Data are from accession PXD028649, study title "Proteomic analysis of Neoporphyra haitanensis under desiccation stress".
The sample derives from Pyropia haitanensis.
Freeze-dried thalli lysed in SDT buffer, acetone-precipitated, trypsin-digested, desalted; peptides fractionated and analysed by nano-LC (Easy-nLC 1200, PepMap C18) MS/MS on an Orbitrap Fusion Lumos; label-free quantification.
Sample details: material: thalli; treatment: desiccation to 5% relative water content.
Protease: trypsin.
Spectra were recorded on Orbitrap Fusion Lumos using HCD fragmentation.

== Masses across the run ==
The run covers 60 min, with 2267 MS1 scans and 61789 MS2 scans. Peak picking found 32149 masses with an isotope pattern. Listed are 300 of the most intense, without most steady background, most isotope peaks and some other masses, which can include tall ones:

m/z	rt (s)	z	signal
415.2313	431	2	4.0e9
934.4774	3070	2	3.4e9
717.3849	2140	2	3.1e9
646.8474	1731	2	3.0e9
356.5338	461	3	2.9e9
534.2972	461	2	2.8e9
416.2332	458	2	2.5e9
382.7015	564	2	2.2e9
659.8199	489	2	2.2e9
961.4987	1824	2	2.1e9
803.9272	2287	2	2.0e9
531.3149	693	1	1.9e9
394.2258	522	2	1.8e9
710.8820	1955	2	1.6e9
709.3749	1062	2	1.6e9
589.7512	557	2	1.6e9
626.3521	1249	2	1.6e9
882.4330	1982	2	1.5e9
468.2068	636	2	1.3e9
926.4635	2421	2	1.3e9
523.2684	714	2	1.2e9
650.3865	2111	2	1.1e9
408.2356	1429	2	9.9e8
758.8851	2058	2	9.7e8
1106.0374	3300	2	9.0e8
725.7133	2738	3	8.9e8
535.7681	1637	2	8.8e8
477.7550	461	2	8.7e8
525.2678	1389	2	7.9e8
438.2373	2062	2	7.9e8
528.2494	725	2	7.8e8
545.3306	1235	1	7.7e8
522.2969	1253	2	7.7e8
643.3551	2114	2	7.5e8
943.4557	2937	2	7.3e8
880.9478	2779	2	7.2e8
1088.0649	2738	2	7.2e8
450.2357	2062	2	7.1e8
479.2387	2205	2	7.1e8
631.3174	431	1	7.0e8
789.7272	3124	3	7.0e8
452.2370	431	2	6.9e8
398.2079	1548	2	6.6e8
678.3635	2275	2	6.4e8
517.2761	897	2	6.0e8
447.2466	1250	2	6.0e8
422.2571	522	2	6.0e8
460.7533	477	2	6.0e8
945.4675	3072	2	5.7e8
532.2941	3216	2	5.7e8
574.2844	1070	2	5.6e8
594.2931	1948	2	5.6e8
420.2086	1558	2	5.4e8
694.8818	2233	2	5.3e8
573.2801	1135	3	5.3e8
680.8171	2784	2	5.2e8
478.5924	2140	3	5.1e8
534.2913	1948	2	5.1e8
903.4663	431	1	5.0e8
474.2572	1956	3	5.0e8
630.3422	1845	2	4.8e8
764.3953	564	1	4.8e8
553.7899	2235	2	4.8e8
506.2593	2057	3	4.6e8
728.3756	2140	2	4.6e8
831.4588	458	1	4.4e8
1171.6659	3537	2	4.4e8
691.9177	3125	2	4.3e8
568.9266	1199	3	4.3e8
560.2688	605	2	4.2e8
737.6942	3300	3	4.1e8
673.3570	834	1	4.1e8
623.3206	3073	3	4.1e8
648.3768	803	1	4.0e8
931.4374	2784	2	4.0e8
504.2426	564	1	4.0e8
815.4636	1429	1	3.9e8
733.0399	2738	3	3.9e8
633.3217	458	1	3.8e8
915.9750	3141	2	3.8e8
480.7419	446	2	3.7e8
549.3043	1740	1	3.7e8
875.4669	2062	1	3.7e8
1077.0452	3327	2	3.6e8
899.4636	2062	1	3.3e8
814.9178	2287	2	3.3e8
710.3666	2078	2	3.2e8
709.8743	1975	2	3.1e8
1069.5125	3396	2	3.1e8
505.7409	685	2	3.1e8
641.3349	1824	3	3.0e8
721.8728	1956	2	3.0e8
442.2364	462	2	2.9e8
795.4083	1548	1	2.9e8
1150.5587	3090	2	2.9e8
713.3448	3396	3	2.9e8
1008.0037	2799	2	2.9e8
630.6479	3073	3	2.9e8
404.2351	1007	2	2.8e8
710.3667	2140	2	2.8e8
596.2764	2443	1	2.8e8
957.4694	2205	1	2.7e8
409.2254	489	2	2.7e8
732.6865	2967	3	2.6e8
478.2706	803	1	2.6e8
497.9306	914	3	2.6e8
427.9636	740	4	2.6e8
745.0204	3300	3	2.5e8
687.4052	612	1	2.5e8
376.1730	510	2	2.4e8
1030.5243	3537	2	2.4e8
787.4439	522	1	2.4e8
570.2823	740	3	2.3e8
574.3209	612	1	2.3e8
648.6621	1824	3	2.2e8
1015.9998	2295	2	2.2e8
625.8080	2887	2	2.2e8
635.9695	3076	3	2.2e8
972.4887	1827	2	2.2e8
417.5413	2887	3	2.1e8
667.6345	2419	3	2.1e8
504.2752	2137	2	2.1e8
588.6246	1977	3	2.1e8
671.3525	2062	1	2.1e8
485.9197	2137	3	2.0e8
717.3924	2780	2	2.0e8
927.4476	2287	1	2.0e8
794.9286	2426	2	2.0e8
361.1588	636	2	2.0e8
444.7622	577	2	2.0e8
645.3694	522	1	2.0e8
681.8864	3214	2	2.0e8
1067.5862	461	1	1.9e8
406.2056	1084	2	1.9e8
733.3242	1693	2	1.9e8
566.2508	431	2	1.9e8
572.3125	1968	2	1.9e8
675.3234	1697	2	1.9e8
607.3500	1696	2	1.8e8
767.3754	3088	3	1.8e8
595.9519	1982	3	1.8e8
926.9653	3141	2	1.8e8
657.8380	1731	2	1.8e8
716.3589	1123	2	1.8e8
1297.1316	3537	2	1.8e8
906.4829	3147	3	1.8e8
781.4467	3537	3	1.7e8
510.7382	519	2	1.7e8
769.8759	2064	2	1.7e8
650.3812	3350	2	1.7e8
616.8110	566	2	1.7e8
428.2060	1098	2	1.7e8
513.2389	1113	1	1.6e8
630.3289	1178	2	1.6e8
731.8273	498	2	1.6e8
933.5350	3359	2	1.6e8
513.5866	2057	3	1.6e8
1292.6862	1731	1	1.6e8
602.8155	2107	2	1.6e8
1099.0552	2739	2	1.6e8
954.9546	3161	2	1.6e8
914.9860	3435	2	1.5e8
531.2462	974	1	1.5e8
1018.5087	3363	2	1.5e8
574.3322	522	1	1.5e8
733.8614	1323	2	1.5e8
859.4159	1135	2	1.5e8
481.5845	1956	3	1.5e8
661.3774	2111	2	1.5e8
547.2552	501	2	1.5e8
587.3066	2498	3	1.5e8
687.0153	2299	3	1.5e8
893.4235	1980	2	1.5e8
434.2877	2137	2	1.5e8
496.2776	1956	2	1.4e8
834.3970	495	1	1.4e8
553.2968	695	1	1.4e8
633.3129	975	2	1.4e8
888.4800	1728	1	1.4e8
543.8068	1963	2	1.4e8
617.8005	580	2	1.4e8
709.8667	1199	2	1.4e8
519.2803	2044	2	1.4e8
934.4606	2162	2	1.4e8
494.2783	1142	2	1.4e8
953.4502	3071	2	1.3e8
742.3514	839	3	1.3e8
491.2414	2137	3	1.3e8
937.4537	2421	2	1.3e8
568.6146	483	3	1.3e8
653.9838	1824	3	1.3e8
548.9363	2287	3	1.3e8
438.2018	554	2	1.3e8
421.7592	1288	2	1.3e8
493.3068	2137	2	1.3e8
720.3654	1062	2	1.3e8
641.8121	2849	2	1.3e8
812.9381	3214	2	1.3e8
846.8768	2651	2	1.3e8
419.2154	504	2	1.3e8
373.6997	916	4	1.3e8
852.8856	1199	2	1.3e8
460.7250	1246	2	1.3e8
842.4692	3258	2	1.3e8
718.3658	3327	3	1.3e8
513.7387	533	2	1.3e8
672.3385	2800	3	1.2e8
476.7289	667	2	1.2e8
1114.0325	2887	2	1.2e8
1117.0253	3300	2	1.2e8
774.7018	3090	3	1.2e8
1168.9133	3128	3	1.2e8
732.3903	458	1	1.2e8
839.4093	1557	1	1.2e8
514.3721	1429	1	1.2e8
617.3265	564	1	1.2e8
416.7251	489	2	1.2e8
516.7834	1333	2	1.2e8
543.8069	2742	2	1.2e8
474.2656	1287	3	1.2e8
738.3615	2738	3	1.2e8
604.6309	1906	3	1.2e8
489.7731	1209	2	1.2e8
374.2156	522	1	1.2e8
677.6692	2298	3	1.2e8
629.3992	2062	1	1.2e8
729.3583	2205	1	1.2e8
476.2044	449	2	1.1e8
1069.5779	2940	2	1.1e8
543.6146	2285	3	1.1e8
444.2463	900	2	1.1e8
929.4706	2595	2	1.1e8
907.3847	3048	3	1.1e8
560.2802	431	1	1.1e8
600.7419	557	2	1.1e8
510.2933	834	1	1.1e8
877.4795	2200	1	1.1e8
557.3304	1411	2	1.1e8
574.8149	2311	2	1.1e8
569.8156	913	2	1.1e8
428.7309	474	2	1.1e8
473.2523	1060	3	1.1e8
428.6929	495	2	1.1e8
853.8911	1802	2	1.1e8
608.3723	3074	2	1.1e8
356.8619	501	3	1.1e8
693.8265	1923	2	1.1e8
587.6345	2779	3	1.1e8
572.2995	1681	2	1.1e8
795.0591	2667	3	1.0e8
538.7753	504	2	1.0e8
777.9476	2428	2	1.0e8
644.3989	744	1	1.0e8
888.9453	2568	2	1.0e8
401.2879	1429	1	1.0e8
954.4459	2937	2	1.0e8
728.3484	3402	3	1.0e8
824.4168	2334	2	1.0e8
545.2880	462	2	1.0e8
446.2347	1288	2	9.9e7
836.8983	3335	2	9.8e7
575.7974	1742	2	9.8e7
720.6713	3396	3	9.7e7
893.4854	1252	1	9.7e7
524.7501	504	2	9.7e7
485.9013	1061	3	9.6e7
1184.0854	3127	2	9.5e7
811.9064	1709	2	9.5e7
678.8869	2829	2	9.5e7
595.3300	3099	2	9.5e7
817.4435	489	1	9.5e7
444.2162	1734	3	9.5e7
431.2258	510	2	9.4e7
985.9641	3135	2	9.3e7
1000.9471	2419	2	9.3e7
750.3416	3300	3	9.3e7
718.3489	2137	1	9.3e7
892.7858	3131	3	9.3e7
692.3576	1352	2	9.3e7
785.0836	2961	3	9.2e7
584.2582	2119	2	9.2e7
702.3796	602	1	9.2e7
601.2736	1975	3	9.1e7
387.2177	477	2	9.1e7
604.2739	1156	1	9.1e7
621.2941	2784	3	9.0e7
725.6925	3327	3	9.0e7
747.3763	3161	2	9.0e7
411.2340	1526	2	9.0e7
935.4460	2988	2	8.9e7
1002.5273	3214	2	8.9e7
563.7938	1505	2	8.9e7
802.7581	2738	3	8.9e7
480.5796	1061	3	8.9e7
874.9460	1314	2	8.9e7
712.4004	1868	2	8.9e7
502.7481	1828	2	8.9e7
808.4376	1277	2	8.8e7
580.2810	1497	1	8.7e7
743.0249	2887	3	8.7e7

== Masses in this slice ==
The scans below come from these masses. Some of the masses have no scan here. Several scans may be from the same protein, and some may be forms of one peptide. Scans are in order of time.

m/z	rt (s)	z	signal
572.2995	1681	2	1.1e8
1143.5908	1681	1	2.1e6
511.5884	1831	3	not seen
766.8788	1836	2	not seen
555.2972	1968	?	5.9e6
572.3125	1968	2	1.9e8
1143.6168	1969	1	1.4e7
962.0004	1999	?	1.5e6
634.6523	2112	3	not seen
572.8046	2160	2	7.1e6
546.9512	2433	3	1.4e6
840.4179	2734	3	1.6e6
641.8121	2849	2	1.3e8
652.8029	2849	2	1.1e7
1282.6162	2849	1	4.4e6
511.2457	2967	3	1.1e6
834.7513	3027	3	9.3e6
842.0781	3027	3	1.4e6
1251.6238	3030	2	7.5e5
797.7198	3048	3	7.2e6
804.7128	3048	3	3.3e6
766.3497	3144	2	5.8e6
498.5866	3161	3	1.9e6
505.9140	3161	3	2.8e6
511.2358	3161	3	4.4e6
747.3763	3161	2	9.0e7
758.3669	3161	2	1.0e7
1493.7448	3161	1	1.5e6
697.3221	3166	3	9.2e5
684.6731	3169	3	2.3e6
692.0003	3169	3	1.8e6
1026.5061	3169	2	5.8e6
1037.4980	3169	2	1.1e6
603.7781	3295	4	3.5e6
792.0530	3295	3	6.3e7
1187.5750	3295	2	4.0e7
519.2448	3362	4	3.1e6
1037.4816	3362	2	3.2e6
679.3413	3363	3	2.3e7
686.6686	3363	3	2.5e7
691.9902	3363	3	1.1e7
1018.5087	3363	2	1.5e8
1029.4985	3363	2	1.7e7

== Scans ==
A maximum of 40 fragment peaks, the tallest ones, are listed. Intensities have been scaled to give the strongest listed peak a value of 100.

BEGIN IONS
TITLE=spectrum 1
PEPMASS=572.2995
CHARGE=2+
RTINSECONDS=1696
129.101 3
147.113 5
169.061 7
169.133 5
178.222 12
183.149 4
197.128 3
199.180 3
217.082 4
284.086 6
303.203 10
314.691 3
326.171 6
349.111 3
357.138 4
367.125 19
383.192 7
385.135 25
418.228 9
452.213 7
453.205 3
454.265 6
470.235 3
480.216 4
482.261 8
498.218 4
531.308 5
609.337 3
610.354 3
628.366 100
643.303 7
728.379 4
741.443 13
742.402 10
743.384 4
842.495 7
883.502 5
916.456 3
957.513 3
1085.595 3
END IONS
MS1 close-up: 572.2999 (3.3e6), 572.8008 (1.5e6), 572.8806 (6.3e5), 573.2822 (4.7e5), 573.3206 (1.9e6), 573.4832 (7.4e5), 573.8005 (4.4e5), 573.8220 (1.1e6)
Ranking:
#1 EGDTLPIDGVK, 0.99
Protein: PrxR (A0A0A7U1B7, Pyropia haitanensis)
Fragment annotation:
147.113,y1
303.203,y3
418.228,y4
531.308,y5
628.366,y6
314.691,y6(2+)
741.443,y7
842.495,y8
957.513,y9
129.101,y1-H2O
610.354,y6-H2O
169.061,b2-H2O
284.086,b3-H2O
385.135,b4-H2O
498.218,b5-H2O
217.082,int(DT)
326.171,int(PID)
383.192,int(PIDG)
482.261,int(PIDGV)

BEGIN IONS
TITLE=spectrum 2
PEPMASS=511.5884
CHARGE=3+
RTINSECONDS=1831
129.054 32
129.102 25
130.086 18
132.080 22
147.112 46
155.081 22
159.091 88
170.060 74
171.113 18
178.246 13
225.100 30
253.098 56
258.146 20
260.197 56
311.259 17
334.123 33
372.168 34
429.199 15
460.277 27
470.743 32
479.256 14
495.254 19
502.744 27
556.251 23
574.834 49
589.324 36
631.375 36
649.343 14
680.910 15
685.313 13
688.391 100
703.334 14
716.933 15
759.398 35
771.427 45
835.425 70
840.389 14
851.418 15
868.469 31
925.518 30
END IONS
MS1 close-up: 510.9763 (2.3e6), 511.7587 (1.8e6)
Ranking:
#1 SHFPSFAGDNAAALK, 0.90
Protein: PrxR (A0A0A7U1B7, Pyropia haitanensis)
Fragment annotation:
147.112,y1
260.197,y2
759.398,y8
225.100,b2
372.168,b3
556.251,b5
129.102,y1-H2O
130.086,y1-NH3
685.313,b6-H2O

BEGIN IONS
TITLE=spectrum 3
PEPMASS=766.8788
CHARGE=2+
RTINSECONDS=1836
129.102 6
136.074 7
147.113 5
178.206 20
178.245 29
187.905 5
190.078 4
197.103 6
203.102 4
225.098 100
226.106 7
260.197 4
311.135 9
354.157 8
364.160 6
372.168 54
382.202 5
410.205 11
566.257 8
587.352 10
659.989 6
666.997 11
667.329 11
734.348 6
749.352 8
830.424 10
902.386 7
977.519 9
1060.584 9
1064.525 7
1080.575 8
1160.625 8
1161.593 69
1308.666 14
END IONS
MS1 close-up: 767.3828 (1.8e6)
The same neutral mass as scan 2, at another charge and at about the same time. Recurring here: that scan's b2, b3, y1 and y2.
Ranking:
#1 SHFPSFAGDNAAALK, 0.99
Protein: PrxR (A0A0A7U1B7, Pyropia haitanensis)
Fragment annotation:
147.113,y1
260.197,y2
587.352,y6
830.424,y9
977.519,y10
1064.525,y11
1161.593,y12
1308.666,y13
225.098,b2
372.168,b3
566.257,b11(2+)
129.102,y1-H2O
354.157,b3-H2O
197.103,a2

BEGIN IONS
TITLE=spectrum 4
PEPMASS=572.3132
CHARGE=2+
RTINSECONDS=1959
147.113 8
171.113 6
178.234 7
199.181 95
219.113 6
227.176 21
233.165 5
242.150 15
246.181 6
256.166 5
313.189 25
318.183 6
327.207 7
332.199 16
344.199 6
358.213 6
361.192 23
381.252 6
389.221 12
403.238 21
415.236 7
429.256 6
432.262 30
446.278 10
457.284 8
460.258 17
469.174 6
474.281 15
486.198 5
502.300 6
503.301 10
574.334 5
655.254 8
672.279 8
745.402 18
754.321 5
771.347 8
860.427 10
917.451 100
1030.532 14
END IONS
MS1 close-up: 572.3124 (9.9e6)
Ranking:
#1 LLGDGNAAWVK, 0.99
Protein: PrxR (A0A0A7U1B7, Pyropia haitanensis)
Fragment annotation:
147.113,y1
246.181,y2
432.262,y3
503.301,y4
574.334,y5
745.402,y7
860.427,y8
917.451,y9
1030.532,y10
227.176,b2
415.236,y3-NH3
199.181,a2
171.113,int(LG)

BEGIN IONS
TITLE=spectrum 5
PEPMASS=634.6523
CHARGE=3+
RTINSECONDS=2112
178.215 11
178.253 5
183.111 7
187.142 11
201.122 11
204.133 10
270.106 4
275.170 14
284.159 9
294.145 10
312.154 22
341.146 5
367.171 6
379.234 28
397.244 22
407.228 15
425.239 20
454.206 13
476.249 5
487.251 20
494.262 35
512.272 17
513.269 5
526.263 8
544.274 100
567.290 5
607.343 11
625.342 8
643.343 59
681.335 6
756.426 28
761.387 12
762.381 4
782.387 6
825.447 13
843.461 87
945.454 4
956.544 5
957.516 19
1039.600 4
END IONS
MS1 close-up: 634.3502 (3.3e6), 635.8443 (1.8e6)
Ranking:
#1 KAFLEDGPVYTNISGGPH, 0.90
Protein: PrxR (A0A0A7U1B7, Pyropia haitanensis)
Fragment annotation:
367.171,y4
454.206,y5
567.290,y6
681.335,y7
782.387,y8
945.454,y9
761.387,b7
957.516,b9
183.111,b2-NH3

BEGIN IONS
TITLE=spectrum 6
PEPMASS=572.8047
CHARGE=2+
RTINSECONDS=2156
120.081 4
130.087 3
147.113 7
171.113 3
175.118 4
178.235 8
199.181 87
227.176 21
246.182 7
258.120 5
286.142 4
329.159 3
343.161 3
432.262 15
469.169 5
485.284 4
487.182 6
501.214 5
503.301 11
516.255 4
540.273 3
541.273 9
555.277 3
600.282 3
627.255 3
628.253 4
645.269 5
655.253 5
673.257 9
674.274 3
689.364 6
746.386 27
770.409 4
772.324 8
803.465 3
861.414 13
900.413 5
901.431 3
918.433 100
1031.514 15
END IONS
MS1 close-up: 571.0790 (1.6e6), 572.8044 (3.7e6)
Relative to scan 4, this peptide measures about 0.98 Da heavier. Shared peaks include that scan's b2, y1, y2, y3 and y4. Shifted by that mass: that scan's y7 to 746.386, y8 to 861.414, y9 to 918.433, y10 to 1031.514.
Ranking:
#1 LLGDGN[Deamidated]AAWVK, 0.95
Protein: PrxR (A0A0A7U1B7, Pyropia haitanensis)
Fragment annotation:
147.113,y1
246.182,y2
432.262,y3
503.301,y4
689.364,y6
746.386,y7
861.414,y8
918.433,y9
1031.514,y10
227.176,b2
130.087,y1-NH3
485.284,y4-H2O
900.413,y9-H2O
199.181,a2
171.113,int(LG)
286.142,int(LGD)
329.159,int(AAW)
343.161,int(LGDG)

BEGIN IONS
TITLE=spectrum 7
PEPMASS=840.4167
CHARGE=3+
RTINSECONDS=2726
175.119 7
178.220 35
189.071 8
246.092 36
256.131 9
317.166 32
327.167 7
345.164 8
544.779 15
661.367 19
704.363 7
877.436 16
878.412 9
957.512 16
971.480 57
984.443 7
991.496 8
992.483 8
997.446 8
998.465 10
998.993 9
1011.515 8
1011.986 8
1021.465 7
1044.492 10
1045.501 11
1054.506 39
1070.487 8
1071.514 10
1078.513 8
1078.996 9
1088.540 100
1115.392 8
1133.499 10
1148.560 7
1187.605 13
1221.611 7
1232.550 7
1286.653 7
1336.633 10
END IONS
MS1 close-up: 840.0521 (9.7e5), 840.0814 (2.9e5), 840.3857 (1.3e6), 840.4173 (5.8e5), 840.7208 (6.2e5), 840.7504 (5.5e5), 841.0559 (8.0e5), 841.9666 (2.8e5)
Ranking:
#1 KAFLEDGPVYTNISGGPHM[Oxidation]IENL isolated at M+1, 0.60
Protein: PrxR (A0A0A7U1B7, Pyropia haitanensis), if the peptide is right
Fragment annotation:
1070.487,y10
704.363,b6
957.512,b9
1221.611,b11
1021.465,y19-NH3(2+)

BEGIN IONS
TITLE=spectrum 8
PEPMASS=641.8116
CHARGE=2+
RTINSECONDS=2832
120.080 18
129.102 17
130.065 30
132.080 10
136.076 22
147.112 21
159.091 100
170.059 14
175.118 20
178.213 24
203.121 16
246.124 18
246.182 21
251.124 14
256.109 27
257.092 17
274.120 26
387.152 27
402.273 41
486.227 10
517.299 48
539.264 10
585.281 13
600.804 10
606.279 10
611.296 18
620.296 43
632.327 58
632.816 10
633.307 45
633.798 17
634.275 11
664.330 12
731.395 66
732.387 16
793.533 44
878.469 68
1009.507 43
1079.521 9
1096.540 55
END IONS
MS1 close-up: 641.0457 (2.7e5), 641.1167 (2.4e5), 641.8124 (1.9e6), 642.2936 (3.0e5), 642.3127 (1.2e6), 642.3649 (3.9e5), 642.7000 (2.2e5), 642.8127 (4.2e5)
Ranking:
#1 WSMFVDDGVVK, 0.99
Protein: PrxR (A0A0A7U1B7, Pyropia haitanensis)
Fragment annotation:
147.112,y1
246.182,y2
402.273,y4
517.299,y5
632.327,y6
731.395,y7
878.469,y8
1009.507,y9
1096.540,y10
274.120,b2
129.102,y1-H2O
256.109,b2-H2O
387.152,b3-H2O
246.124,a2
120.080,F immonium
159.091,W immonium

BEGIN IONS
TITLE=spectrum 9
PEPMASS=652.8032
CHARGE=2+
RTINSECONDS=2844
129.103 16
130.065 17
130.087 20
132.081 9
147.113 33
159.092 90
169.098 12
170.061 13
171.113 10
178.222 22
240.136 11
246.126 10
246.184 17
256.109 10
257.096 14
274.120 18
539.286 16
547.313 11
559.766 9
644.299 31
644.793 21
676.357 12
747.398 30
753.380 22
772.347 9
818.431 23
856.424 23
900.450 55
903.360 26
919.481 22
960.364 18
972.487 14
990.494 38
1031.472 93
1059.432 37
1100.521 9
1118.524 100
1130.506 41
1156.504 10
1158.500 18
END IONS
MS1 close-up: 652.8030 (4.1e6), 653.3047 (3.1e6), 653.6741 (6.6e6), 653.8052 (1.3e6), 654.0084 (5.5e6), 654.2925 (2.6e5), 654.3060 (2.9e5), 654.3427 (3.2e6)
Against scan 8, the neutral mass is about 21.98 Da heavier. Shared peaks include scan 8's b2, y1 and y2. Shifted by that mass: scan 8's y5 to 539.286, y7 to 753.380, y8 to 900.450, y10 to 1118.524.
Ranking:
#1 WSMFVDDGVVK and a sodium ion in place of a proton (+21.982 Da), position not fixed by the fragments, 0.90
Protein: PrxR (A0A0A7U1B7, Pyropia haitanensis)
Fragment annotation:
147.113,y1
246.184,y2
539.286,y5
753.380,y7
900.450,y8
1118.524,y10
559.766,y10(2+)
274.120,b2
960.364,b8
1059.432,b9
1158.500,b10
129.103,y1-H2O
130.087,y1-NH3
1100.521,y10-H2O
256.109,b2-H2O
246.126,a2
1130.506,a10
644.299,precursor-NH3(2+)
159.092,W immonium

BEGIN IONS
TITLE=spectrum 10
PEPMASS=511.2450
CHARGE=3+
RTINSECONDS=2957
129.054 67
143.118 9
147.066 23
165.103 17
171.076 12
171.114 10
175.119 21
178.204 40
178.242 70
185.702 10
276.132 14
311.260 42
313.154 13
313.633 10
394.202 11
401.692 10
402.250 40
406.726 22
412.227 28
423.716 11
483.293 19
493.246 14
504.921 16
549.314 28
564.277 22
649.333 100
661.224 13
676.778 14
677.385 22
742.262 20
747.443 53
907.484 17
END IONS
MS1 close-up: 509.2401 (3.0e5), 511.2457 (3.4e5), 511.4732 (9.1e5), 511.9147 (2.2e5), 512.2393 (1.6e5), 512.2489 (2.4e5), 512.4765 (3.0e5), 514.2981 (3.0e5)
Ranking:
#1 SM[Oxidation]GLEADLGAFGGIR plus a sodium ion in place of a proton (+21.982 Da), site not determined, 0.90
Protein: PrxR (A0A0A7U1B7, Pyropia haitanensis)
Fragment annotation:
175.119,y1
402.250,y4
549.314,y5
677.385,y7
564.277,y11(2+)
649.333,y13(2+)
742.262,b7
171.076,b2-CH4SO

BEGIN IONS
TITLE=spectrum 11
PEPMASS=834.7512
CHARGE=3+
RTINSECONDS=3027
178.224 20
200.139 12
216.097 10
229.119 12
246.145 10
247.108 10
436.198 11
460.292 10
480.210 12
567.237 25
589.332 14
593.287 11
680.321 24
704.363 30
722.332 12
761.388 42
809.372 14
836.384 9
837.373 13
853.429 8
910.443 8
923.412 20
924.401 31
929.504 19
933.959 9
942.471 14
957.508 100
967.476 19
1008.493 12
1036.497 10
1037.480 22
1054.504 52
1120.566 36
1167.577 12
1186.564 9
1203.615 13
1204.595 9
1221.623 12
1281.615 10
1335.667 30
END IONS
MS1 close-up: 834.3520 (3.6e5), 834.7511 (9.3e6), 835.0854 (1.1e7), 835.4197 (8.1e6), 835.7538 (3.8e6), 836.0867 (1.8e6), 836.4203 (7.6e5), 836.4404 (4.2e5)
Compared with scan 5, the neutral mass is about 600.30 Da heavier. The peaks in common include that scan's b7 and b9. Moved by the same mass: scan 5's y4 to 967.476 (y9 here), y5 to 1054.504 (y10 here), y6 to 1167.577 (y11 here), y7 to 1281.615 (y12 here).
Ranking:
#1 KAFLEDGPVYTNISGGPHMIENL, 0.99
Protein: PrxR (A0A0A7U1B7, Pyropia haitanensis)
Fragment annotation:
246.145,y2
853.429,y7
910.443,y8
967.476,y9
1054.504,y10
1167.577,y11
1281.615,y12
200.139,b2
460.292,b4
589.332,b5
704.363,b6
761.388,b7
957.508,b9
1120.566,b10
1221.623,b11
1335.667,b12
942.471,b18(2+)
229.119,y2-NH3
836.384,y7-NH3
1036.497,y10-H2O
1037.480,y10-NH3
1203.615,b11-H2O
1204.595,b11-NH3
933.959,b18-NH3(2+)
216.097,int(TN)
722.332,int(PHMIEN)

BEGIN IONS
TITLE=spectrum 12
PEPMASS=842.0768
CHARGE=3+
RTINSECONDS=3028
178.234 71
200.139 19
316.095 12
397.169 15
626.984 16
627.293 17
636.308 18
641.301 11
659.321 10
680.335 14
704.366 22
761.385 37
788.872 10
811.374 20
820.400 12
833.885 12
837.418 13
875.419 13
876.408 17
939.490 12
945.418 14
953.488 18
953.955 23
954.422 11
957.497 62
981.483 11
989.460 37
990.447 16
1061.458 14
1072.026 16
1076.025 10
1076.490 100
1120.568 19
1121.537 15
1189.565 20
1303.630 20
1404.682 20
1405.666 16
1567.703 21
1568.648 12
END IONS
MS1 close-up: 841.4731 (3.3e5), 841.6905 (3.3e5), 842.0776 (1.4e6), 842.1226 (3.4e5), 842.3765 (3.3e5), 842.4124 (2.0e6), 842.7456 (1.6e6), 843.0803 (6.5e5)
Relative to scan 11, this peptide measures about 21.98 Da heavier. Shared peaks include that scan's b2, b6, b7, b9 and b10. Moved by the same mass: that scan's y7 to 875.419, y9 to 989.460, y10 to 1076.490, y11 to 1189.565.
Ranking:
#1 KAFLEDGPVYTNISGGPHMIENL plus a sodium ion in place of a proton (+21.982 Da), site not determined, 0.90
Protein: PrxR (A0A0A7U1B7, Pyropia haitanensis)
Fragment annotation:
397.169,y3
641.301,y5
875.419,y7
989.460,y9
1076.490,y10
1189.565,y11
1303.630,y12
1404.682,y13
1567.703,y14
833.885,y15(2+)
200.139,b2
704.366,b6
761.385,b7
957.497,b9
1120.568,b10
939.490,b9-H2O
659.321,b12-H2O(2+)

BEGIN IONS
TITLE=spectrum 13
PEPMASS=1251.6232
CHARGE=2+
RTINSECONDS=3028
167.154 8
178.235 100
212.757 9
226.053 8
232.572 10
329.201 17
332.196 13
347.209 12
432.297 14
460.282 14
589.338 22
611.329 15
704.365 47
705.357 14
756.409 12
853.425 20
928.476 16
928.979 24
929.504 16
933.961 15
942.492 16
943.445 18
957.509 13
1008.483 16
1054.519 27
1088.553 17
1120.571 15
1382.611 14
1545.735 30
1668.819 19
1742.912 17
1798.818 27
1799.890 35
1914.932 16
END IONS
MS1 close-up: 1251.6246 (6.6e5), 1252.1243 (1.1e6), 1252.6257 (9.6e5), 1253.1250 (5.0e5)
The same neutral mass as scan 11, at another charge and at about the same time. Shared peaks include that scan's b5, b6, b9, b10 and y7.
Ranking:
#1 KAFLEDGPVYTNISGGPHMIENL, 0.90
Protein: PrxR (A0A0A7U1B7, Pyropia haitanensis)
Fragment annotation:
853.425,y7
1545.735,y14
347.209,b3
589.338,b5
704.365,b6
957.509,b9
1120.571,b10
329.201,b3-H2O
933.961,b18-NH3(2+)
332.196,int(AFL)

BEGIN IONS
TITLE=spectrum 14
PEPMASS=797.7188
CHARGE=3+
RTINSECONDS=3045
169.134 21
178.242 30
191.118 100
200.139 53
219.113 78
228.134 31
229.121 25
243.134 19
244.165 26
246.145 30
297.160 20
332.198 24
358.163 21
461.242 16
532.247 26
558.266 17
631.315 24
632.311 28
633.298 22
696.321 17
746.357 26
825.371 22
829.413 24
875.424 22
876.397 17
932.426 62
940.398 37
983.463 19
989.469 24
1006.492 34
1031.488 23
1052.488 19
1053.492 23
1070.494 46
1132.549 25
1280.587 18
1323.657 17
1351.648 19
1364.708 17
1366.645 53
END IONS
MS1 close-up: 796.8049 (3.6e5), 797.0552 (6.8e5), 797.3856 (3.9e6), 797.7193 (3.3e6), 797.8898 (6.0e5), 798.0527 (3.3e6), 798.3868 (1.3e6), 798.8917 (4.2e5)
Ranking:
#1 AFLEDGPVYTNISGGPHM[Oxidation]IENL isolated at M+1, 0.90
Protein: PrxR (A0A0A7U1B7, Pyropia haitanensis)
Fragment annotation:
246.145,y2
983.463,y9
1070.494,y10
219.113,b2
332.198,b3
461.242,b4
829.413,b8
228.134,y2-H2O
229.121,y2-NH3
358.163,y3-NH3
1006.492,y10-CH4SO
1052.488,y10-H2O
1280.587,y12-NH3
191.118,a2
1053.492,y10-H2O iso1

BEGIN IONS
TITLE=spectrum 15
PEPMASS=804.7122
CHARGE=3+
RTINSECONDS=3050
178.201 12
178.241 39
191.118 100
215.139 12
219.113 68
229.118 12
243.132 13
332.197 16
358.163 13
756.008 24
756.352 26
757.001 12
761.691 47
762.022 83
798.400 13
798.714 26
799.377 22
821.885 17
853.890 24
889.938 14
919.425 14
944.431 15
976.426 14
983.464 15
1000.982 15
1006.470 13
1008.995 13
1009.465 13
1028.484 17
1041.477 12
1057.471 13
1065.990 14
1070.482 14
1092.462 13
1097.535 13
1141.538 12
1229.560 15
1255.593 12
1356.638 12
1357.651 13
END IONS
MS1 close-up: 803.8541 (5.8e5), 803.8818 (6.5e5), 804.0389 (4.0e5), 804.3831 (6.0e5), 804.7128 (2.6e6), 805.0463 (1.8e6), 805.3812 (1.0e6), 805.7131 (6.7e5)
Ranking:
#1 AFLEDGPVYTNISGGPHM[Oxidation]IENL plus a sodium ion in place of a proton (+21.982 Da), site not determined, 0.40
Protein: PrxR (A0A0A7U1B7, Pyropia haitanensis), if the peptide is right
Fragment annotation:
983.464,y9
1070.482,y10
976.426,y18(2+)
219.113,b2
332.197,b3
1229.560,b11
229.118,y2-NH3
358.163,y3-NH3
821.885,y15-H2O(2+)
191.118,a2
798.714,precursor-H2O(3+)

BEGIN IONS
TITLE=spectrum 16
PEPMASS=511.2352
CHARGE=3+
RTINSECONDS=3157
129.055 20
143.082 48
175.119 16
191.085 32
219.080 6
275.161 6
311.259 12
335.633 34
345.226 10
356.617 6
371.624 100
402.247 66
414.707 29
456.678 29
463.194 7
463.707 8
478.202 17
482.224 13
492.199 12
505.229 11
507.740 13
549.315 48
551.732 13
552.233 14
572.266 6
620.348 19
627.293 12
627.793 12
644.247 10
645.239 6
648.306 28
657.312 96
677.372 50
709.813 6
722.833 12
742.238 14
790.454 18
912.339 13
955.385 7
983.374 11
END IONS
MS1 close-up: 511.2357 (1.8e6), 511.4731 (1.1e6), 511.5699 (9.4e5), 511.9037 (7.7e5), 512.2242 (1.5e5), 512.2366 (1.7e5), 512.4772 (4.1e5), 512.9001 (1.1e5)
Same precursor as scan 10, but 3 min later. A modification may sit on another residue here, which would move the fragments between the two sites. The peaks in common include that scan's y1, y4, y5 and y7.
Ranking:
#1 SMGLEADLGAFGGIR and a calcium ion in place of two protons (+37.947 Da), position not fixed by the fragments, 0.90
Protein: PrxR (A0A0A7U1B7, Pyropia haitanensis)
Fragment annotation:
175.119,y1
345.226,y3
402.247,y4
549.315,y5
275.161,y5(2+)
620.348,y6
677.372,y7
790.454,y8
507.740,y10(2+)
572.266,y11(2+)
657.312,y13(2+)
722.833,y14(2+)
482.224,y14(3+)
219.080,b2
742.238,b7
912.339,b9
983.374,b10
463.707,y9-NH3(2+)
648.306,y13-H2O(2+)
191.085,a2
955.385,a10
505.229,precursor-H2O(3+)

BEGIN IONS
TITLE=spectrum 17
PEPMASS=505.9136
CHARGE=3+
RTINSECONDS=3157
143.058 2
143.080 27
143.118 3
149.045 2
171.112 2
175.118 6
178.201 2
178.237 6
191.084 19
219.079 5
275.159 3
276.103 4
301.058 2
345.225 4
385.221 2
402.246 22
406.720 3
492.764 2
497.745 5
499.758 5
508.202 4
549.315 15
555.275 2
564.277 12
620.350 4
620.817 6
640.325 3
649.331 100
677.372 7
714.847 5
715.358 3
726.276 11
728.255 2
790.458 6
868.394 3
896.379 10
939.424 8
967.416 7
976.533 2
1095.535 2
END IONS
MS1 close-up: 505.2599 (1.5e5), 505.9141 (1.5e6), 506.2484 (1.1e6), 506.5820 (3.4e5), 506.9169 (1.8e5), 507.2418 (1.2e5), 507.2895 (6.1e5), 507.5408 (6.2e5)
Relative to scan 10, the neutral mass is about 15.99 Da lighter. The peaks in common include scan 10's y1, y4, y5, y7, y11(2+) and y13(2+). Shifted by that mass: scan 10's b7 to 726.276.
Ranking:
#1 SMGLEADLGAFGGIR and a sodium ion in place of a proton (+21.982 Da), position not fixed by the fragments, 0.90
Protein: PrxR (A0A0A7U1B7, Pyropia haitanensis)
Fragment annotation:
175.118,y1
345.225,y3
402.246,y4
549.315,y5
275.159,y5(2+)
620.350,y6
677.372,y7
790.458,y8
499.758,y10(2+)
564.277,y11(2+)
620.817,y12(2+)
649.331,y13(2+)
714.847,y14(2+)
219.079,b2
276.103,b3
726.276,b7
896.379,b9
967.416,b10
385.221,y4-NH3
555.275,y11-H2O(2+)
640.325,y13-H2O(2+)
191.084,a2
939.424,a10
143.118,int(GL-CO)
171.112,int(GL)

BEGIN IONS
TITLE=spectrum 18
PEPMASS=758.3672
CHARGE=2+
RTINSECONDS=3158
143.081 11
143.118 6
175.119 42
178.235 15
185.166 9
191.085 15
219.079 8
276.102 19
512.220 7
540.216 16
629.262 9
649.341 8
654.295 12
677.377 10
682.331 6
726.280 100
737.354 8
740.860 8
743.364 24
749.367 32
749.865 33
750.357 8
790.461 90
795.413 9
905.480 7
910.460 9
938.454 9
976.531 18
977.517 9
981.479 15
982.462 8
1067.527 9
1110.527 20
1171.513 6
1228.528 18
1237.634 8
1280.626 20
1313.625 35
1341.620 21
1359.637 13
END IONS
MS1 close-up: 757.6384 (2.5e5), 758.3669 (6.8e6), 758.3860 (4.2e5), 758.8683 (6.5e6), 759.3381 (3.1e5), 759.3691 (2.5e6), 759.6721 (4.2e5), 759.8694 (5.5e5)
Same neutral mass as scan 17, at another charge and at about the same time. A modification may sit on another residue here, which would move the fragments between the two sites. The peaks in common include that scan's b2, b3, b7, y1, y7, y8 and y13(2+).
Ranking:
#1 SMGLEADLGAFGGIR, carrying a sodium ion in place of a proton (+21.982 Da) at an undetermined site, 0.90
Protein: PrxR (A0A0A7U1B7, Pyropia haitanensis)
Fragment annotation:
175.119,y1
677.377,y7
790.461,y8
905.480,y9
976.531,y10
649.341,y13(2+)
219.079,b2
276.102,b3
540.216,b5
726.280,b7
1171.513,b12
1228.528,b13
1341.620,b14
1110.527,y11-NH3
1280.626,y13-NH3
191.085,a2
512.220,a5
1313.625,a14
749.367,precursor-H2O(2+)
749.865,precursor-NH3(2+)

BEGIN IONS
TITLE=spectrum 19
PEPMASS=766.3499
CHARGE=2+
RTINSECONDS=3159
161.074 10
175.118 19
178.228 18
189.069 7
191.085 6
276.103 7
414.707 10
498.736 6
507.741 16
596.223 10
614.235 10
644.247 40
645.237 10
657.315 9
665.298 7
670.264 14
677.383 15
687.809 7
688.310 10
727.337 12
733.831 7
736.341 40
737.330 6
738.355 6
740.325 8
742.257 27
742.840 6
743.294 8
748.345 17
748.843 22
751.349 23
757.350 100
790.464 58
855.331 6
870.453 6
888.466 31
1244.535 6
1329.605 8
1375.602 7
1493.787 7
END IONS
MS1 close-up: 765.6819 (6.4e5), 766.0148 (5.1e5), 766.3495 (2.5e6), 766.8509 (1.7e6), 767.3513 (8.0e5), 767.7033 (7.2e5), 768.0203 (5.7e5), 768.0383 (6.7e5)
Ranking:
#1 SMGLEADLGAFGGIR plus a calcium ion in place of two protons (+37.947 Da), site not determined, 0.40
Protein: PrxR (A0A0A7U1B7, Pyropia haitanensis), if the peptide is right
Fragment annotation:
175.118,y1
677.383,y7
790.464,y8
657.315,y13(2+)
276.103,b3
855.331,b8
888.466,y9-NH3
191.085,a2
757.350,precursor-H2O(2+)

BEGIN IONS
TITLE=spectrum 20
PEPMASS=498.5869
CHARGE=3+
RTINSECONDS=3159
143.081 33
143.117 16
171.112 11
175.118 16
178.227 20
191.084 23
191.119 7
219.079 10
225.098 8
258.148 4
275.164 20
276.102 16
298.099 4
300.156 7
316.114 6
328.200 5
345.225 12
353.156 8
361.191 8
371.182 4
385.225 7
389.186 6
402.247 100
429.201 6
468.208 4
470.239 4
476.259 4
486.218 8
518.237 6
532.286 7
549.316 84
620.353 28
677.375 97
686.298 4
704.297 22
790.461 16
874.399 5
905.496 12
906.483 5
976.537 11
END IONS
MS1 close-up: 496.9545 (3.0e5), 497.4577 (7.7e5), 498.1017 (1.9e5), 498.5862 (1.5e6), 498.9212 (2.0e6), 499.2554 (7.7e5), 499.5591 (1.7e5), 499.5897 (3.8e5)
Against scan 17, this peptide measures about 21.98 Da lighter. Recurring here: scan 17's y1, y3, y4, y5, y5(2+), y6, y7 and y8. Shifted by that mass: that scan's b7 to 704.297, b9 to 874.399.
Ranking:
#1 SMGLEADLGAFGGIR, 0.99
Protein: PrxR (A0A0A7U1B7, Pyropia haitanensis)
Fragment annotation:
175.118,y1
345.225,y3
402.247,y4
549.316,y5
275.164,y5(2+)
620.353,y6
677.375,y7
790.461,y8
905.496,y9
976.537,y10
219.079,b2
276.102,b3
389.186,b4
518.237,b5
704.297,b7
874.399,b9
328.200,y3-NH3
385.225,y4-NH3
532.286,y5-NH3
371.182,b4-H2O
191.084,a2
361.191,a4
143.117,int(GL-CO)
171.112,int(GL)
300.156,int(GLE)
316.114,int(EAD)
429.201,int(LEAD)

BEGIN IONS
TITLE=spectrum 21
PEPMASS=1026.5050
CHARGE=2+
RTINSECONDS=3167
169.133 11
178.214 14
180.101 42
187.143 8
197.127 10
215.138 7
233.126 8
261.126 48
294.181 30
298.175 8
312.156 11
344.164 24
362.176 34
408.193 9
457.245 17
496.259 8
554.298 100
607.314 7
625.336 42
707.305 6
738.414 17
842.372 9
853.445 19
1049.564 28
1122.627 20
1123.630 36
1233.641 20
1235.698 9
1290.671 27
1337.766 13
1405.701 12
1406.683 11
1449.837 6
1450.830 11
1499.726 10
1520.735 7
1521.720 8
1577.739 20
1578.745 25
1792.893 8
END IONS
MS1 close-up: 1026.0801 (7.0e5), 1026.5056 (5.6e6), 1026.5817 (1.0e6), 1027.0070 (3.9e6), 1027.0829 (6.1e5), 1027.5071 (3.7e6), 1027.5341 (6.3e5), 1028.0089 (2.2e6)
Ranking:
#1 LM[Oxidation]TLGDDGPSPVDIAPYFK, 0.99
Protein: PrxR (A0A0A7U1B7, Pyropia haitanensis)
Fragment annotation:
294.181,y2
457.245,y3
554.298,y4
625.336,y5
738.414,y6
853.445,y7
1049.564,y9
1233.641,y11
1290.671,y12
1405.701,y13
1520.735,y14
1577.739,y15
261.126,b2
362.176,b3
197.127,b2-CH4SO
298.175,b3-CH4SO
344.164,b3-H2O
187.143,int(TL-CO)
215.138,int(TL)
312.156,int(PVD)
408.193,int(PYF)
1578.745,y15 iso1

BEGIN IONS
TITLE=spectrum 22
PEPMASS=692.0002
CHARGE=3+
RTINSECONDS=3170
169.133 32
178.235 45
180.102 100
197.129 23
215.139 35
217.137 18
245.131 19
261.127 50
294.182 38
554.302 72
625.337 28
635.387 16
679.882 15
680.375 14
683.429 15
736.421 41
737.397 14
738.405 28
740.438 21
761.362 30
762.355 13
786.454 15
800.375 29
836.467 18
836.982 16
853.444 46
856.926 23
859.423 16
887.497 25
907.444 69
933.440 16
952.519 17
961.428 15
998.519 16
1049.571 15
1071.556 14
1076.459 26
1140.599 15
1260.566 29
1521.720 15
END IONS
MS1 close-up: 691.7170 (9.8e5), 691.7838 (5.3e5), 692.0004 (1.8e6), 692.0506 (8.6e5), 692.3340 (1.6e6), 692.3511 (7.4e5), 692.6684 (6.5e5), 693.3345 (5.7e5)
Compared with scan 21, this peptide measures about 21.98 Da heavier. Recurring here: that scan's b2, y2, y4, y5, y7 and y9.
Ranking:
#1 LM[Oxidation]TLGDDGPSPVDIAPYFK plus a sodium ion in place of a proton (+21.982 Da), site not determined, 0.90
Protein: PrxR (A0A0A7U1B7, Pyropia haitanensis)
Fragment annotation:
294.182,y2
554.302,y4
625.337,y5
853.444,y7
952.519,y8
1049.571,y9
800.375,y15(2+)
856.926,y16(2+)
907.444,y17(2+)
261.127,b2
197.129,b2-CH4SO
961.428,b10-CH4SO

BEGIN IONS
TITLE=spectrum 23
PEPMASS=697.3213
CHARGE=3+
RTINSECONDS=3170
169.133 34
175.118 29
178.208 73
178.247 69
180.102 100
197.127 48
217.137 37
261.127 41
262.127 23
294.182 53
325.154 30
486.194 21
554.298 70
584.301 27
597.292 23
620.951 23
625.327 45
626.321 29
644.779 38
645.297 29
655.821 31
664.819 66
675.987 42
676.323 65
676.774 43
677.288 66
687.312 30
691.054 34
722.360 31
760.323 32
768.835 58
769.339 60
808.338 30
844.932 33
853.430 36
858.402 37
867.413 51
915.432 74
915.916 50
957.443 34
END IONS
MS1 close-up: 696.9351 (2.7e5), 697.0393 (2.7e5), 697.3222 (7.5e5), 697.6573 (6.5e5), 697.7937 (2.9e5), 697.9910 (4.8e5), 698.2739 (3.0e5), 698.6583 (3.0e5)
Ranking:
#1 LM[Oxidation]TLGDDGPSPVDIAPYFK, carrying a calcium ion in place of two protons (+37.947 Da) at an undetermined site, 0.40
Protein: PrxR (A0A0A7U1B7, Pyropia haitanensis), if the peptide is right
Fragment annotation:
294.182,y2
554.298,y4
625.327,y5
664.819,y12(2+)
808.338,y15(2+)
915.432,y17(2+)
261.127,b2
655.821,y12-H2O(2+)
197.127,b2-CH4SO
675.987,precursor-CH4SO(3+)
676.323,precursor-CH4SO(3+) iso1

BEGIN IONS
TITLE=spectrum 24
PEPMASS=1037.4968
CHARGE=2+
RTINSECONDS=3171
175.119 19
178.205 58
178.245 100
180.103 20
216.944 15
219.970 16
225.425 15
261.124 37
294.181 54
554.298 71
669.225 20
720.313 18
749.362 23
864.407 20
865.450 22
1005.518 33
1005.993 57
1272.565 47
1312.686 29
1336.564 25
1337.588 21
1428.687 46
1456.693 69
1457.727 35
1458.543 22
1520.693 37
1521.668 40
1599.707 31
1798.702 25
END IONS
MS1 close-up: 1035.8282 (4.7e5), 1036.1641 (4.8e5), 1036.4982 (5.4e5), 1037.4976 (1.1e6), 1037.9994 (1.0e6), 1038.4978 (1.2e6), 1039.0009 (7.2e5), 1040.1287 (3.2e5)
Ranking:
#1 LM[Oxidation]TLGDDGPSPVDIAPYFK with a sodium ion in place of a proton (+21.982 Da) (unlocalised), 0.40
Protein: PrxR (A0A0A7U1B7, Pyropia haitanensis), if the peptide is right
Fragment annotation:
294.181,y2
554.298,y4
1599.707,y15
261.124,b2
1336.564,b13
1520.693,b15
720.313,b7-CH4SO
1272.565,b13-CH4SO
1456.693,b15-CH4SO

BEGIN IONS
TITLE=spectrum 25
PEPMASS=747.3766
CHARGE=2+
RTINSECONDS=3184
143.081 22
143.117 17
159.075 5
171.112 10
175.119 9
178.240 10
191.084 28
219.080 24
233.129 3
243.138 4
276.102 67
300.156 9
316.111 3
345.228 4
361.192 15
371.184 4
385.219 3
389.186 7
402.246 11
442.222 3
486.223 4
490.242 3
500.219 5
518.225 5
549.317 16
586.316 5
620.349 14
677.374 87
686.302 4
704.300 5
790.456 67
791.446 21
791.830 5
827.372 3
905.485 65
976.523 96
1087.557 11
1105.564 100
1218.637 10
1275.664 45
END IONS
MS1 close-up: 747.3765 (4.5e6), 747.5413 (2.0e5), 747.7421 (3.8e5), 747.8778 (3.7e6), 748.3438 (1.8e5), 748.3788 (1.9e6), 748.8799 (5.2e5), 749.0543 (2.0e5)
Same neutral mass as scan 20, at another charge and at about the same time. Shared peaks include scan 20's y3, y4, y5, y6, y7, y8, y9 and y10.
Ranking:
#1 SMGLEADLGAFGGIR, 0.99
Protein: PrxR (A0A0A7U1B7, Pyropia haitanensis)
Fragment annotation:
175.119,y1
345.228,y3
402.246,y4
549.317,y5
620.349,y6
677.374,y7
790.456,y8
905.485,y9
976.523,y10
1105.564,y11
1218.637,y12
1275.664,y13
219.080,b2
276.102,b3
389.186,b4
518.225,b5
704.300,b7
385.219,y4-NH3
1087.557,y11-H2O
500.219,b5-H2O
191.084,a2
361.192,a4
143.117,int(GL-CO)
171.112,int(GL)
300.156,int(GLE)

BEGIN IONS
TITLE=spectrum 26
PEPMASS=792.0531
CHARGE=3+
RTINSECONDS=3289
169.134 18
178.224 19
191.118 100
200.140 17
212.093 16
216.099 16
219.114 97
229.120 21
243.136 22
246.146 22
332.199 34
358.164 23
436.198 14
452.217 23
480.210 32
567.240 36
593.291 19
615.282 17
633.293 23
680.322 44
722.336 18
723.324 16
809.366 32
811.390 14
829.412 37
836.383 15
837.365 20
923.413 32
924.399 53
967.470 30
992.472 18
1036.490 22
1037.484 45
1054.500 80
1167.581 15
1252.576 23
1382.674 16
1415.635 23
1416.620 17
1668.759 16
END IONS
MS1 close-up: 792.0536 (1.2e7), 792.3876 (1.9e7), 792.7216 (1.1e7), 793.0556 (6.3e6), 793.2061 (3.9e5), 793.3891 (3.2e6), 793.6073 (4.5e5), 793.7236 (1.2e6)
Compared with scan 11, the neutral mass is about 128.09 Da lighter. Shared peaks include scan 11's y2, y9, y10 and y11. Shifted by that mass: that scan's b4 to 332.199 (b3 here), b7 to 633.293 (b6 here), b9 to 829.412 (b8 here), b10 to 992.472 (b9 here).
Ranking:
#1 AFLEDGPVYTNISGGPHMIENL, 0.90
Protein: PrxR (A0A0A7U1B7, Pyropia haitanensis)
Fragment annotation:
246.146,y2
967.470,y9
1054.500,y10
1167.581,y11
1382.674,y13
219.114,b2
332.199,b3
633.293,b6
829.412,b8
992.472,b9
229.120,y2-NH3
358.164,y3-NH3
1036.490,y10-H2O
1037.484,y10-NH3
615.282,b6-H2O
191.118,a2
216.099,int(TN)
243.136,int(LE)
722.336,int(PHMIEN)

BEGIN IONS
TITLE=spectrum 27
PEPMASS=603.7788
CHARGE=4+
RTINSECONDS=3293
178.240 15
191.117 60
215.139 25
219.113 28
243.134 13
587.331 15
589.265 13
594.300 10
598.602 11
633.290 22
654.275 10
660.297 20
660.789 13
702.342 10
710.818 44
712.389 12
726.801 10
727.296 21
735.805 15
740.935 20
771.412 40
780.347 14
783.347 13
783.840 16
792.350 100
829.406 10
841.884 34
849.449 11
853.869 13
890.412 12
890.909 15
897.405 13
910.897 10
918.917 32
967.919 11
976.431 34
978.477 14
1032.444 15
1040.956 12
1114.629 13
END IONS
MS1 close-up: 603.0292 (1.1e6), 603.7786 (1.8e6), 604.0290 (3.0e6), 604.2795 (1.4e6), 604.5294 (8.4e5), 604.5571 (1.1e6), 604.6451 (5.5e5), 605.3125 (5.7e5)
Ranking:
#1 AFLEDGPVYTNISGGPHMIENL, carrying a calcium ion in place of two protons (+37.947 Da) at an undetermined site, 0.40
Protein: PrxR (A0A0A7U1B7, Pyropia haitanensis), if the peptide is right
Fragment annotation:
660.297,y12(2+)
710.818,y13(2+)
792.350,y14(2+)
841.884,y15(2+)
890.412,y16(2+)
918.917,y17(2+)
976.431,y18(2+)
1040.956,y19(2+)
219.113,b2
633.290,b6
829.406,b8
783.347,y14-H2O(2+)
783.840,y14-NH3(2+)
967.919,y18-NH3(2+)
1032.444,y19-NH3(2+)
191.117,a2
215.139,int(LE-CO)
243.134,int(LE)
890.909,y16(2+) iso1

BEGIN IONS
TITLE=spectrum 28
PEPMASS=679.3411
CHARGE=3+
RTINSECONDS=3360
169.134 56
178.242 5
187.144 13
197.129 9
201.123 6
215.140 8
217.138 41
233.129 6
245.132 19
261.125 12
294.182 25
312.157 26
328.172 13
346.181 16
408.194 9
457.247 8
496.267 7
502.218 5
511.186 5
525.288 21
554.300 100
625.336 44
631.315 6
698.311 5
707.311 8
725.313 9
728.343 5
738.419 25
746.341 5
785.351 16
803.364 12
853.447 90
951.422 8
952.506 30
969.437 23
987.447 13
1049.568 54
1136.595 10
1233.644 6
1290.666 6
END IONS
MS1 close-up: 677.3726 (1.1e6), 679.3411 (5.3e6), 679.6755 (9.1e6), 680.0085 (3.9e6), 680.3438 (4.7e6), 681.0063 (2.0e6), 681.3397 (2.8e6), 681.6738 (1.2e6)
Against scan 21, the neutral mass is about 15.99 Da lighter. Recurring here: scan 21's y3, y4, y5, y6, y7, y9, y11 and y12. Moved by the same mass: that scan's b2 to 245.132, b3 to 346.181.
Ranking:
#1 LMTLGDDGPSPVDIAPYFK, 0.99
Protein: PrxR (A0A0A7U1B7, Pyropia haitanensis)
Fragment annotation:
294.182,y2
457.247,y3
554.300,y4
625.336,y5
738.419,y6
853.447,y7
952.506,y8
1049.568,y9
525.288,y9(2+)
1136.595,y10
1233.644,y11
1290.666,y12
245.132,b2
346.181,b3
631.315,b6
746.341,b7
803.364,b8
987.447,b10
328.172,b3-H2O
785.351,b8-H2O
969.437,b10-H2O
217.138,a2
169.134,int(PV-CO)
187.144,int(TL-CO)
197.129,int(PV)
215.140,int(TL)
233.129,int(PY-CO)
261.125,int(PY)
312.157,int(PVD)
408.194,int(PYF)

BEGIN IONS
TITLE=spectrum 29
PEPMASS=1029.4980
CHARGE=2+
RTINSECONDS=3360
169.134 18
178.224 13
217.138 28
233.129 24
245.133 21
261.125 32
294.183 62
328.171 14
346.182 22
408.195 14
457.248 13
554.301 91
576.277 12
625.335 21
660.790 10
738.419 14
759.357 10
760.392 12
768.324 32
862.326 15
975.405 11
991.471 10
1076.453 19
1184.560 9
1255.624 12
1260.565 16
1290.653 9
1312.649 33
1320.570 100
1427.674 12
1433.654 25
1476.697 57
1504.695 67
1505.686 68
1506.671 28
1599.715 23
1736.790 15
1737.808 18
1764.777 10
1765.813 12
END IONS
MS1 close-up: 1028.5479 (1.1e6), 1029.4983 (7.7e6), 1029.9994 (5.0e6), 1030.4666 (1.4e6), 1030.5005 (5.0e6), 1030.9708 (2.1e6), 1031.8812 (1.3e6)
Relative to scan 22, the neutral mass is about 16.00 Da lighter. Shared peaks include scan 22's y2, y4 and y5. Moved by the same mass: that scan's b2 to 245.133.
Ranking:
#1 LMTLGDDGPSPVDIAPYFK and a sodium ion in place of a proton (+21.982 Da), position not fixed by the fragments, 0.90
Protein: PrxR (A0A0A7U1B7, Pyropia haitanensis)
Fragment annotation:
294.183,y2
457.248,y3
554.301,y4
625.335,y5
738.419,y6
1290.653,y12
1427.674,y13
1599.715,y15
245.133,b2
346.182,b3
768.324,b7
1320.570,b13
1433.654,b14
1504.695,b15
1764.777,b17
328.171,b3-H2O
217.138,a2
1476.697,a15
233.129,int(PY-CO)
261.125,int(PY)
408.195,int(PYF)
1505.686,b15 iso1

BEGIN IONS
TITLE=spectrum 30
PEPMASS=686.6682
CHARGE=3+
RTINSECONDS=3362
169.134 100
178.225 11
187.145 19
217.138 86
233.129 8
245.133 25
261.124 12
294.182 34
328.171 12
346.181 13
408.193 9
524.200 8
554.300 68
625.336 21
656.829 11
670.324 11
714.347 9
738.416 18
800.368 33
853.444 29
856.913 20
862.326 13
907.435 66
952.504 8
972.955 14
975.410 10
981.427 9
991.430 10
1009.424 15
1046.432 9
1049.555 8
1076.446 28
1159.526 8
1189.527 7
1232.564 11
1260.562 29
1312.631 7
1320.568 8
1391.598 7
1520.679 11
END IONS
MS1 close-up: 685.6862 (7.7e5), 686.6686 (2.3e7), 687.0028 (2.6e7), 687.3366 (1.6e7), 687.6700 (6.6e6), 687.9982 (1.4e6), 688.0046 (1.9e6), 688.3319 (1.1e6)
Same neutral mass and time as scan 29, whose b2, b3, b13, y2, y4, y5 and y6 are here too. So it is probably the same peptide, although on its own this scan gives no match.
Ranking: unidentified

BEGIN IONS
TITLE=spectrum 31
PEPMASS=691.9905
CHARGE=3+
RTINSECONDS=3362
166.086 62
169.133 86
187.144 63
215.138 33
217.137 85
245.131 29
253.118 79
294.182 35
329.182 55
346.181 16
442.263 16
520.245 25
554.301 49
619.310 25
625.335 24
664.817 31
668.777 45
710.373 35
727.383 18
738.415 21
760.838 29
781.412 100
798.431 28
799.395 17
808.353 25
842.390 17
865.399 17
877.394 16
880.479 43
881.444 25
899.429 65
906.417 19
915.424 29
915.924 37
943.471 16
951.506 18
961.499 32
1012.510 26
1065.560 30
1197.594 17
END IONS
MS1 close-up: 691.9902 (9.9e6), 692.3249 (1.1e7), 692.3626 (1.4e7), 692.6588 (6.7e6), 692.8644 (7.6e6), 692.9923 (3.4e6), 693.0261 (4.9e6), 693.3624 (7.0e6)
Ranking:
#1 LMTLGDDGPSPVDIAPYFK, carrying a calcium ion in place of two protons (+37.947 Da) at an undetermined site, 0.40
Protein: PrxR (A0A0A7U1B7, Pyropia haitanensis), if the peptide is right
Fragment annotation:
294.182,y2
554.301,y4
625.335,y5
738.415,y6
664.817,y12(2+)
808.353,y15(2+)
915.424,y17(2+)
245.131,b2
346.181,b3
906.417,y17-H2O(2+)
217.137,a2
915.924,y17(2+) iso1

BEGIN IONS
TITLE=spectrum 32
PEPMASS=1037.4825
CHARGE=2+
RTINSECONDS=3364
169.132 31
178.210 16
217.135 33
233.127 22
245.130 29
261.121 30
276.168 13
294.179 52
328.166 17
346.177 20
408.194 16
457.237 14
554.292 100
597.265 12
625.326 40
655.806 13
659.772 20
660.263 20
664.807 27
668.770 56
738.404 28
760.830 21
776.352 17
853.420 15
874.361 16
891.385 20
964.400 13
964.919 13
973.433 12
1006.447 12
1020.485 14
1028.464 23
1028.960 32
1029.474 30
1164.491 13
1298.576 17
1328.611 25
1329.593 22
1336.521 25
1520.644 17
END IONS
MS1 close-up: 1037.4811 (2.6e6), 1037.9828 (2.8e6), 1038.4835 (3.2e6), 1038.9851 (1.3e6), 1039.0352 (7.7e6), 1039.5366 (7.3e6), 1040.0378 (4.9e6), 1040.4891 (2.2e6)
Relative to scan 28, this peptide measures about 37.95 Da heavier. Recurring here: that scan's b2, b3, y2, y3, y4, y5 and y6. Shifted by that mass: scan 28's y7 to 891.385, y12 to 1328.611.
Ranking:
#1 LMTLGDDGPSPVDIAPYFK plus a calcium ion in place of two protons (+37.947 Da), site not determined, 0.90
Protein: PrxR (A0A0A7U1B7, Pyropia haitanensis)
Fragment annotation:
294.179,y2
457.237,y3
554.292,y4
625.326,y5
738.404,y6
891.385,y7
1328.611,y12
664.807,y12(2+)
245.130,b2
346.177,b3
1336.521,b13
1520.644,b15
276.168,y2-H2O
874.361,y7-NH3
973.433,y8-NH3
655.806,y12-H2O(2+)
328.166,b3-H2O
217.135,a2
1028.464,precursor-H2O(2+)
1028.960,precursor-NH3(2+)
233.127,int(PY-CO)
261.121,int(PY)

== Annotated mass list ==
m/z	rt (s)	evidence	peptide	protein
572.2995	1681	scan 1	EGDTLPIDGVK	PrxR (A0A0A7U1B7)
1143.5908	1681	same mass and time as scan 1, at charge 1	EGDTLPIDGVK	PrxR (A0A0A7U1B7)
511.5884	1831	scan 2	SHFPSFAGDNAAALK	PrxR (A0A0A7U1B7)
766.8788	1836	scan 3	SHFPSFAGDNAAALK	PrxR (A0A0A7U1B7)
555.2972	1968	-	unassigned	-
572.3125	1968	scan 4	LLGDGNAAWVK	PrxR (A0A0A7U1B7)
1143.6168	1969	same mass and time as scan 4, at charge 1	LLGDGNAAWVK	PrxR (A0A0A7U1B7)
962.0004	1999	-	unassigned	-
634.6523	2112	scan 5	KAFLEDGPVYTNISGGPH	PrxR (A0A0A7U1B7)
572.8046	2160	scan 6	LLGDGN[Deamidated]AAWVK	PrxR (A0A0A7U1B7)
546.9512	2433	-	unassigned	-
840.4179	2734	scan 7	KAFLEDGPVYTNISGGPHM[Oxidation]IENL isolated at M+1 (uncertain)	PrxR (A0A0A7U1B7), if the peptide is right
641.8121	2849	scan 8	WSMFVDDGVVK	PrxR (A0A0A7U1B7)
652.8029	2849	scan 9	WSMFVDDGVVK with a sodium ion in place of a proton (+21.982 Da) (unlocalised)	PrxR (A0A0A7U1B7)
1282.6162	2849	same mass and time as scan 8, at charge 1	WSMFVDDGVVK	PrxR (A0A0A7U1B7)
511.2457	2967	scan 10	SM[Oxidation]GLEADLGAFGGIR with a sodium ion in place of a proton (+21.982 Da); the site is not settled	PrxR (A0A0A7U1B7)
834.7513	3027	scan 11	KAFLEDGPVYTNISGGPHMIENL	PrxR (A0A0A7U1B7)
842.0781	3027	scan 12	KAFLEDGPVYTNISGGPHMIENL with a sodium ion in place of a proton (+21.982 Da); the site is not settled	PrxR (A0A0A7U1B7)
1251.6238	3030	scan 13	KAFLEDGPVYTNISGGPHMIENL	PrxR (A0A0A7U1B7)
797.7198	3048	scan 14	AFLEDGPVYTNISGGPHM[Oxidation]IENL isolated at M+1	PrxR (A0A0A7U1B7)
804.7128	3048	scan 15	AFLEDGPVYTNISGGPHM[Oxidation]IENL + a sodium ion in place of a proton (+21.982 Da) (site open) (only a guess)	PrxR (A0A0A7U1B7), if the peptide is right
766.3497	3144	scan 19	SMGLEADLGAFGGIR with a calcium ion in place of two protons (+37.947 Da); the site is not settled (only a guess)	PrxR (A0A0A7U1B7), if the peptide is right
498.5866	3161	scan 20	SMGLEADLGAFGGIR	PrxR (A0A0A7U1B7)
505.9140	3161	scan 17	SMGLEADLGAFGGIR + a sodium ion in place of a proton (+21.982 Da) (site open)	PrxR (A0A0A7U1B7)
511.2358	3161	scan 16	SMGLEADLGAFGGIR, carrying a calcium ion in place of two protons (+37.947 Da) at an undetermined site	PrxR (A0A0A7U1B7)
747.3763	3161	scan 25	SMGLEADLGAFGGIR	PrxR (A0A0A7U1B7)
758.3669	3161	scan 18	SMGLEADLGAFGGIR plus a sodium ion in place of a proton (+21.982 Da), site not determined	PrxR (A0A0A7U1B7)
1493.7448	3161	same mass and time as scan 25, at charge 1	SMGLEADLGAFGGIR	PrxR (A0A0A7U1B7)
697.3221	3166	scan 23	LM[Oxidation]TLGDDGPSPVDIAPYFK with a calcium ion in place of two protons (+37.947 Da); the site is not settled (only a guess)	PrxR (A0A0A7U1B7), if the peptide is right
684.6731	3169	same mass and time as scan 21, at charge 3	LM[Oxidation]TLGDDGPSPVDIAPYFK	PrxR (A0A0A7U1B7)
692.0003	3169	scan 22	LM[Oxidation]TLGDDGPSPVDIAPYFK + a sodium ion in place of a proton (+21.982 Da) (site open)	PrxR (A0A0A7U1B7)
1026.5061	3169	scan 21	LM[Oxidation]TLGDDGPSPVDIAPYFK	PrxR (A0A0A7U1B7)
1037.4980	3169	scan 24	LM[Oxidation]TLGDDGPSPVDIAPYFK, carrying a sodium ion in place of a proton (+21.982 Da) at an undetermined site (only a guess)	PrxR (A0A0A7U1B7), if the peptide is right
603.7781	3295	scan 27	AFLEDGPVYTNISGGPHMIENL, carrying a calcium ion in place of two protons (+37.947 Da) at an undetermined site (only a guess)	PrxR (A0A0A7U1B7), if the peptide is right
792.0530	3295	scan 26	AFLEDGPVYTNISGGPHMIENL	PrxR (A0A0A7U1B7)
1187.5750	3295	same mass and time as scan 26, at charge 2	AFLEDGPVYTNISGGPHMIENL	PrxR (A0A0A7U1B7)
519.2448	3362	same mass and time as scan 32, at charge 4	LMTLGDDGPSPVDIAPYFK with a calcium ion in place of two protons (+37.947 Da) (unlocalised)	PrxR (A0A0A7U1B7)
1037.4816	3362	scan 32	LMTLGDDGPSPVDIAPYFK plus a calcium ion in place of two protons (+37.947 Da), site not determined	PrxR (A0A0A7U1B7)
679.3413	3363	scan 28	LMTLGDDGPSPVDIAPYFK	PrxR (A0A0A7U1B7)
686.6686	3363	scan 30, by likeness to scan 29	LMTLGDDGPSPVDIAPYFK and a sodium ion in place of a proton (+21.982 Da), position not fixed by the fragments	PrxR (A0A0A7U1B7)
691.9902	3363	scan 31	LMTLGDDGPSPVDIAPYFK with a calcium ion in place of two protons (+37.947 Da); the site is not settled (only a guess)	PrxR (A0A0A7U1B7), if the peptide is right
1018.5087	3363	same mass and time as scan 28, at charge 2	LMTLGDDGPSPVDIAPYFK	PrxR (A0A0A7U1B7)
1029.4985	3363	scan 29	LMTLGDDGPSPVDIAPYFK and a sodium ion in place of a proton (+21.982 Da), position not fixed by the fragments	PrxR (A0A0A7U1B7)

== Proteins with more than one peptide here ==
- Scans 1, 2, 3, 4, 5, 6, 8, 9, 10, 11, 12, 13, 14, 16, 17, 18, 20, 21, 22, 25, 26, 28, 29 and 32: 9 peptides of PrxR (A0A0A7U1B7, Pyropia haitanensis). These scans cover residues 5-34, 54-68, 100-125 and 129-162 of its 162 residues. Scans 7, 15, 19, 23, 24, 27 and 31 may belong here too.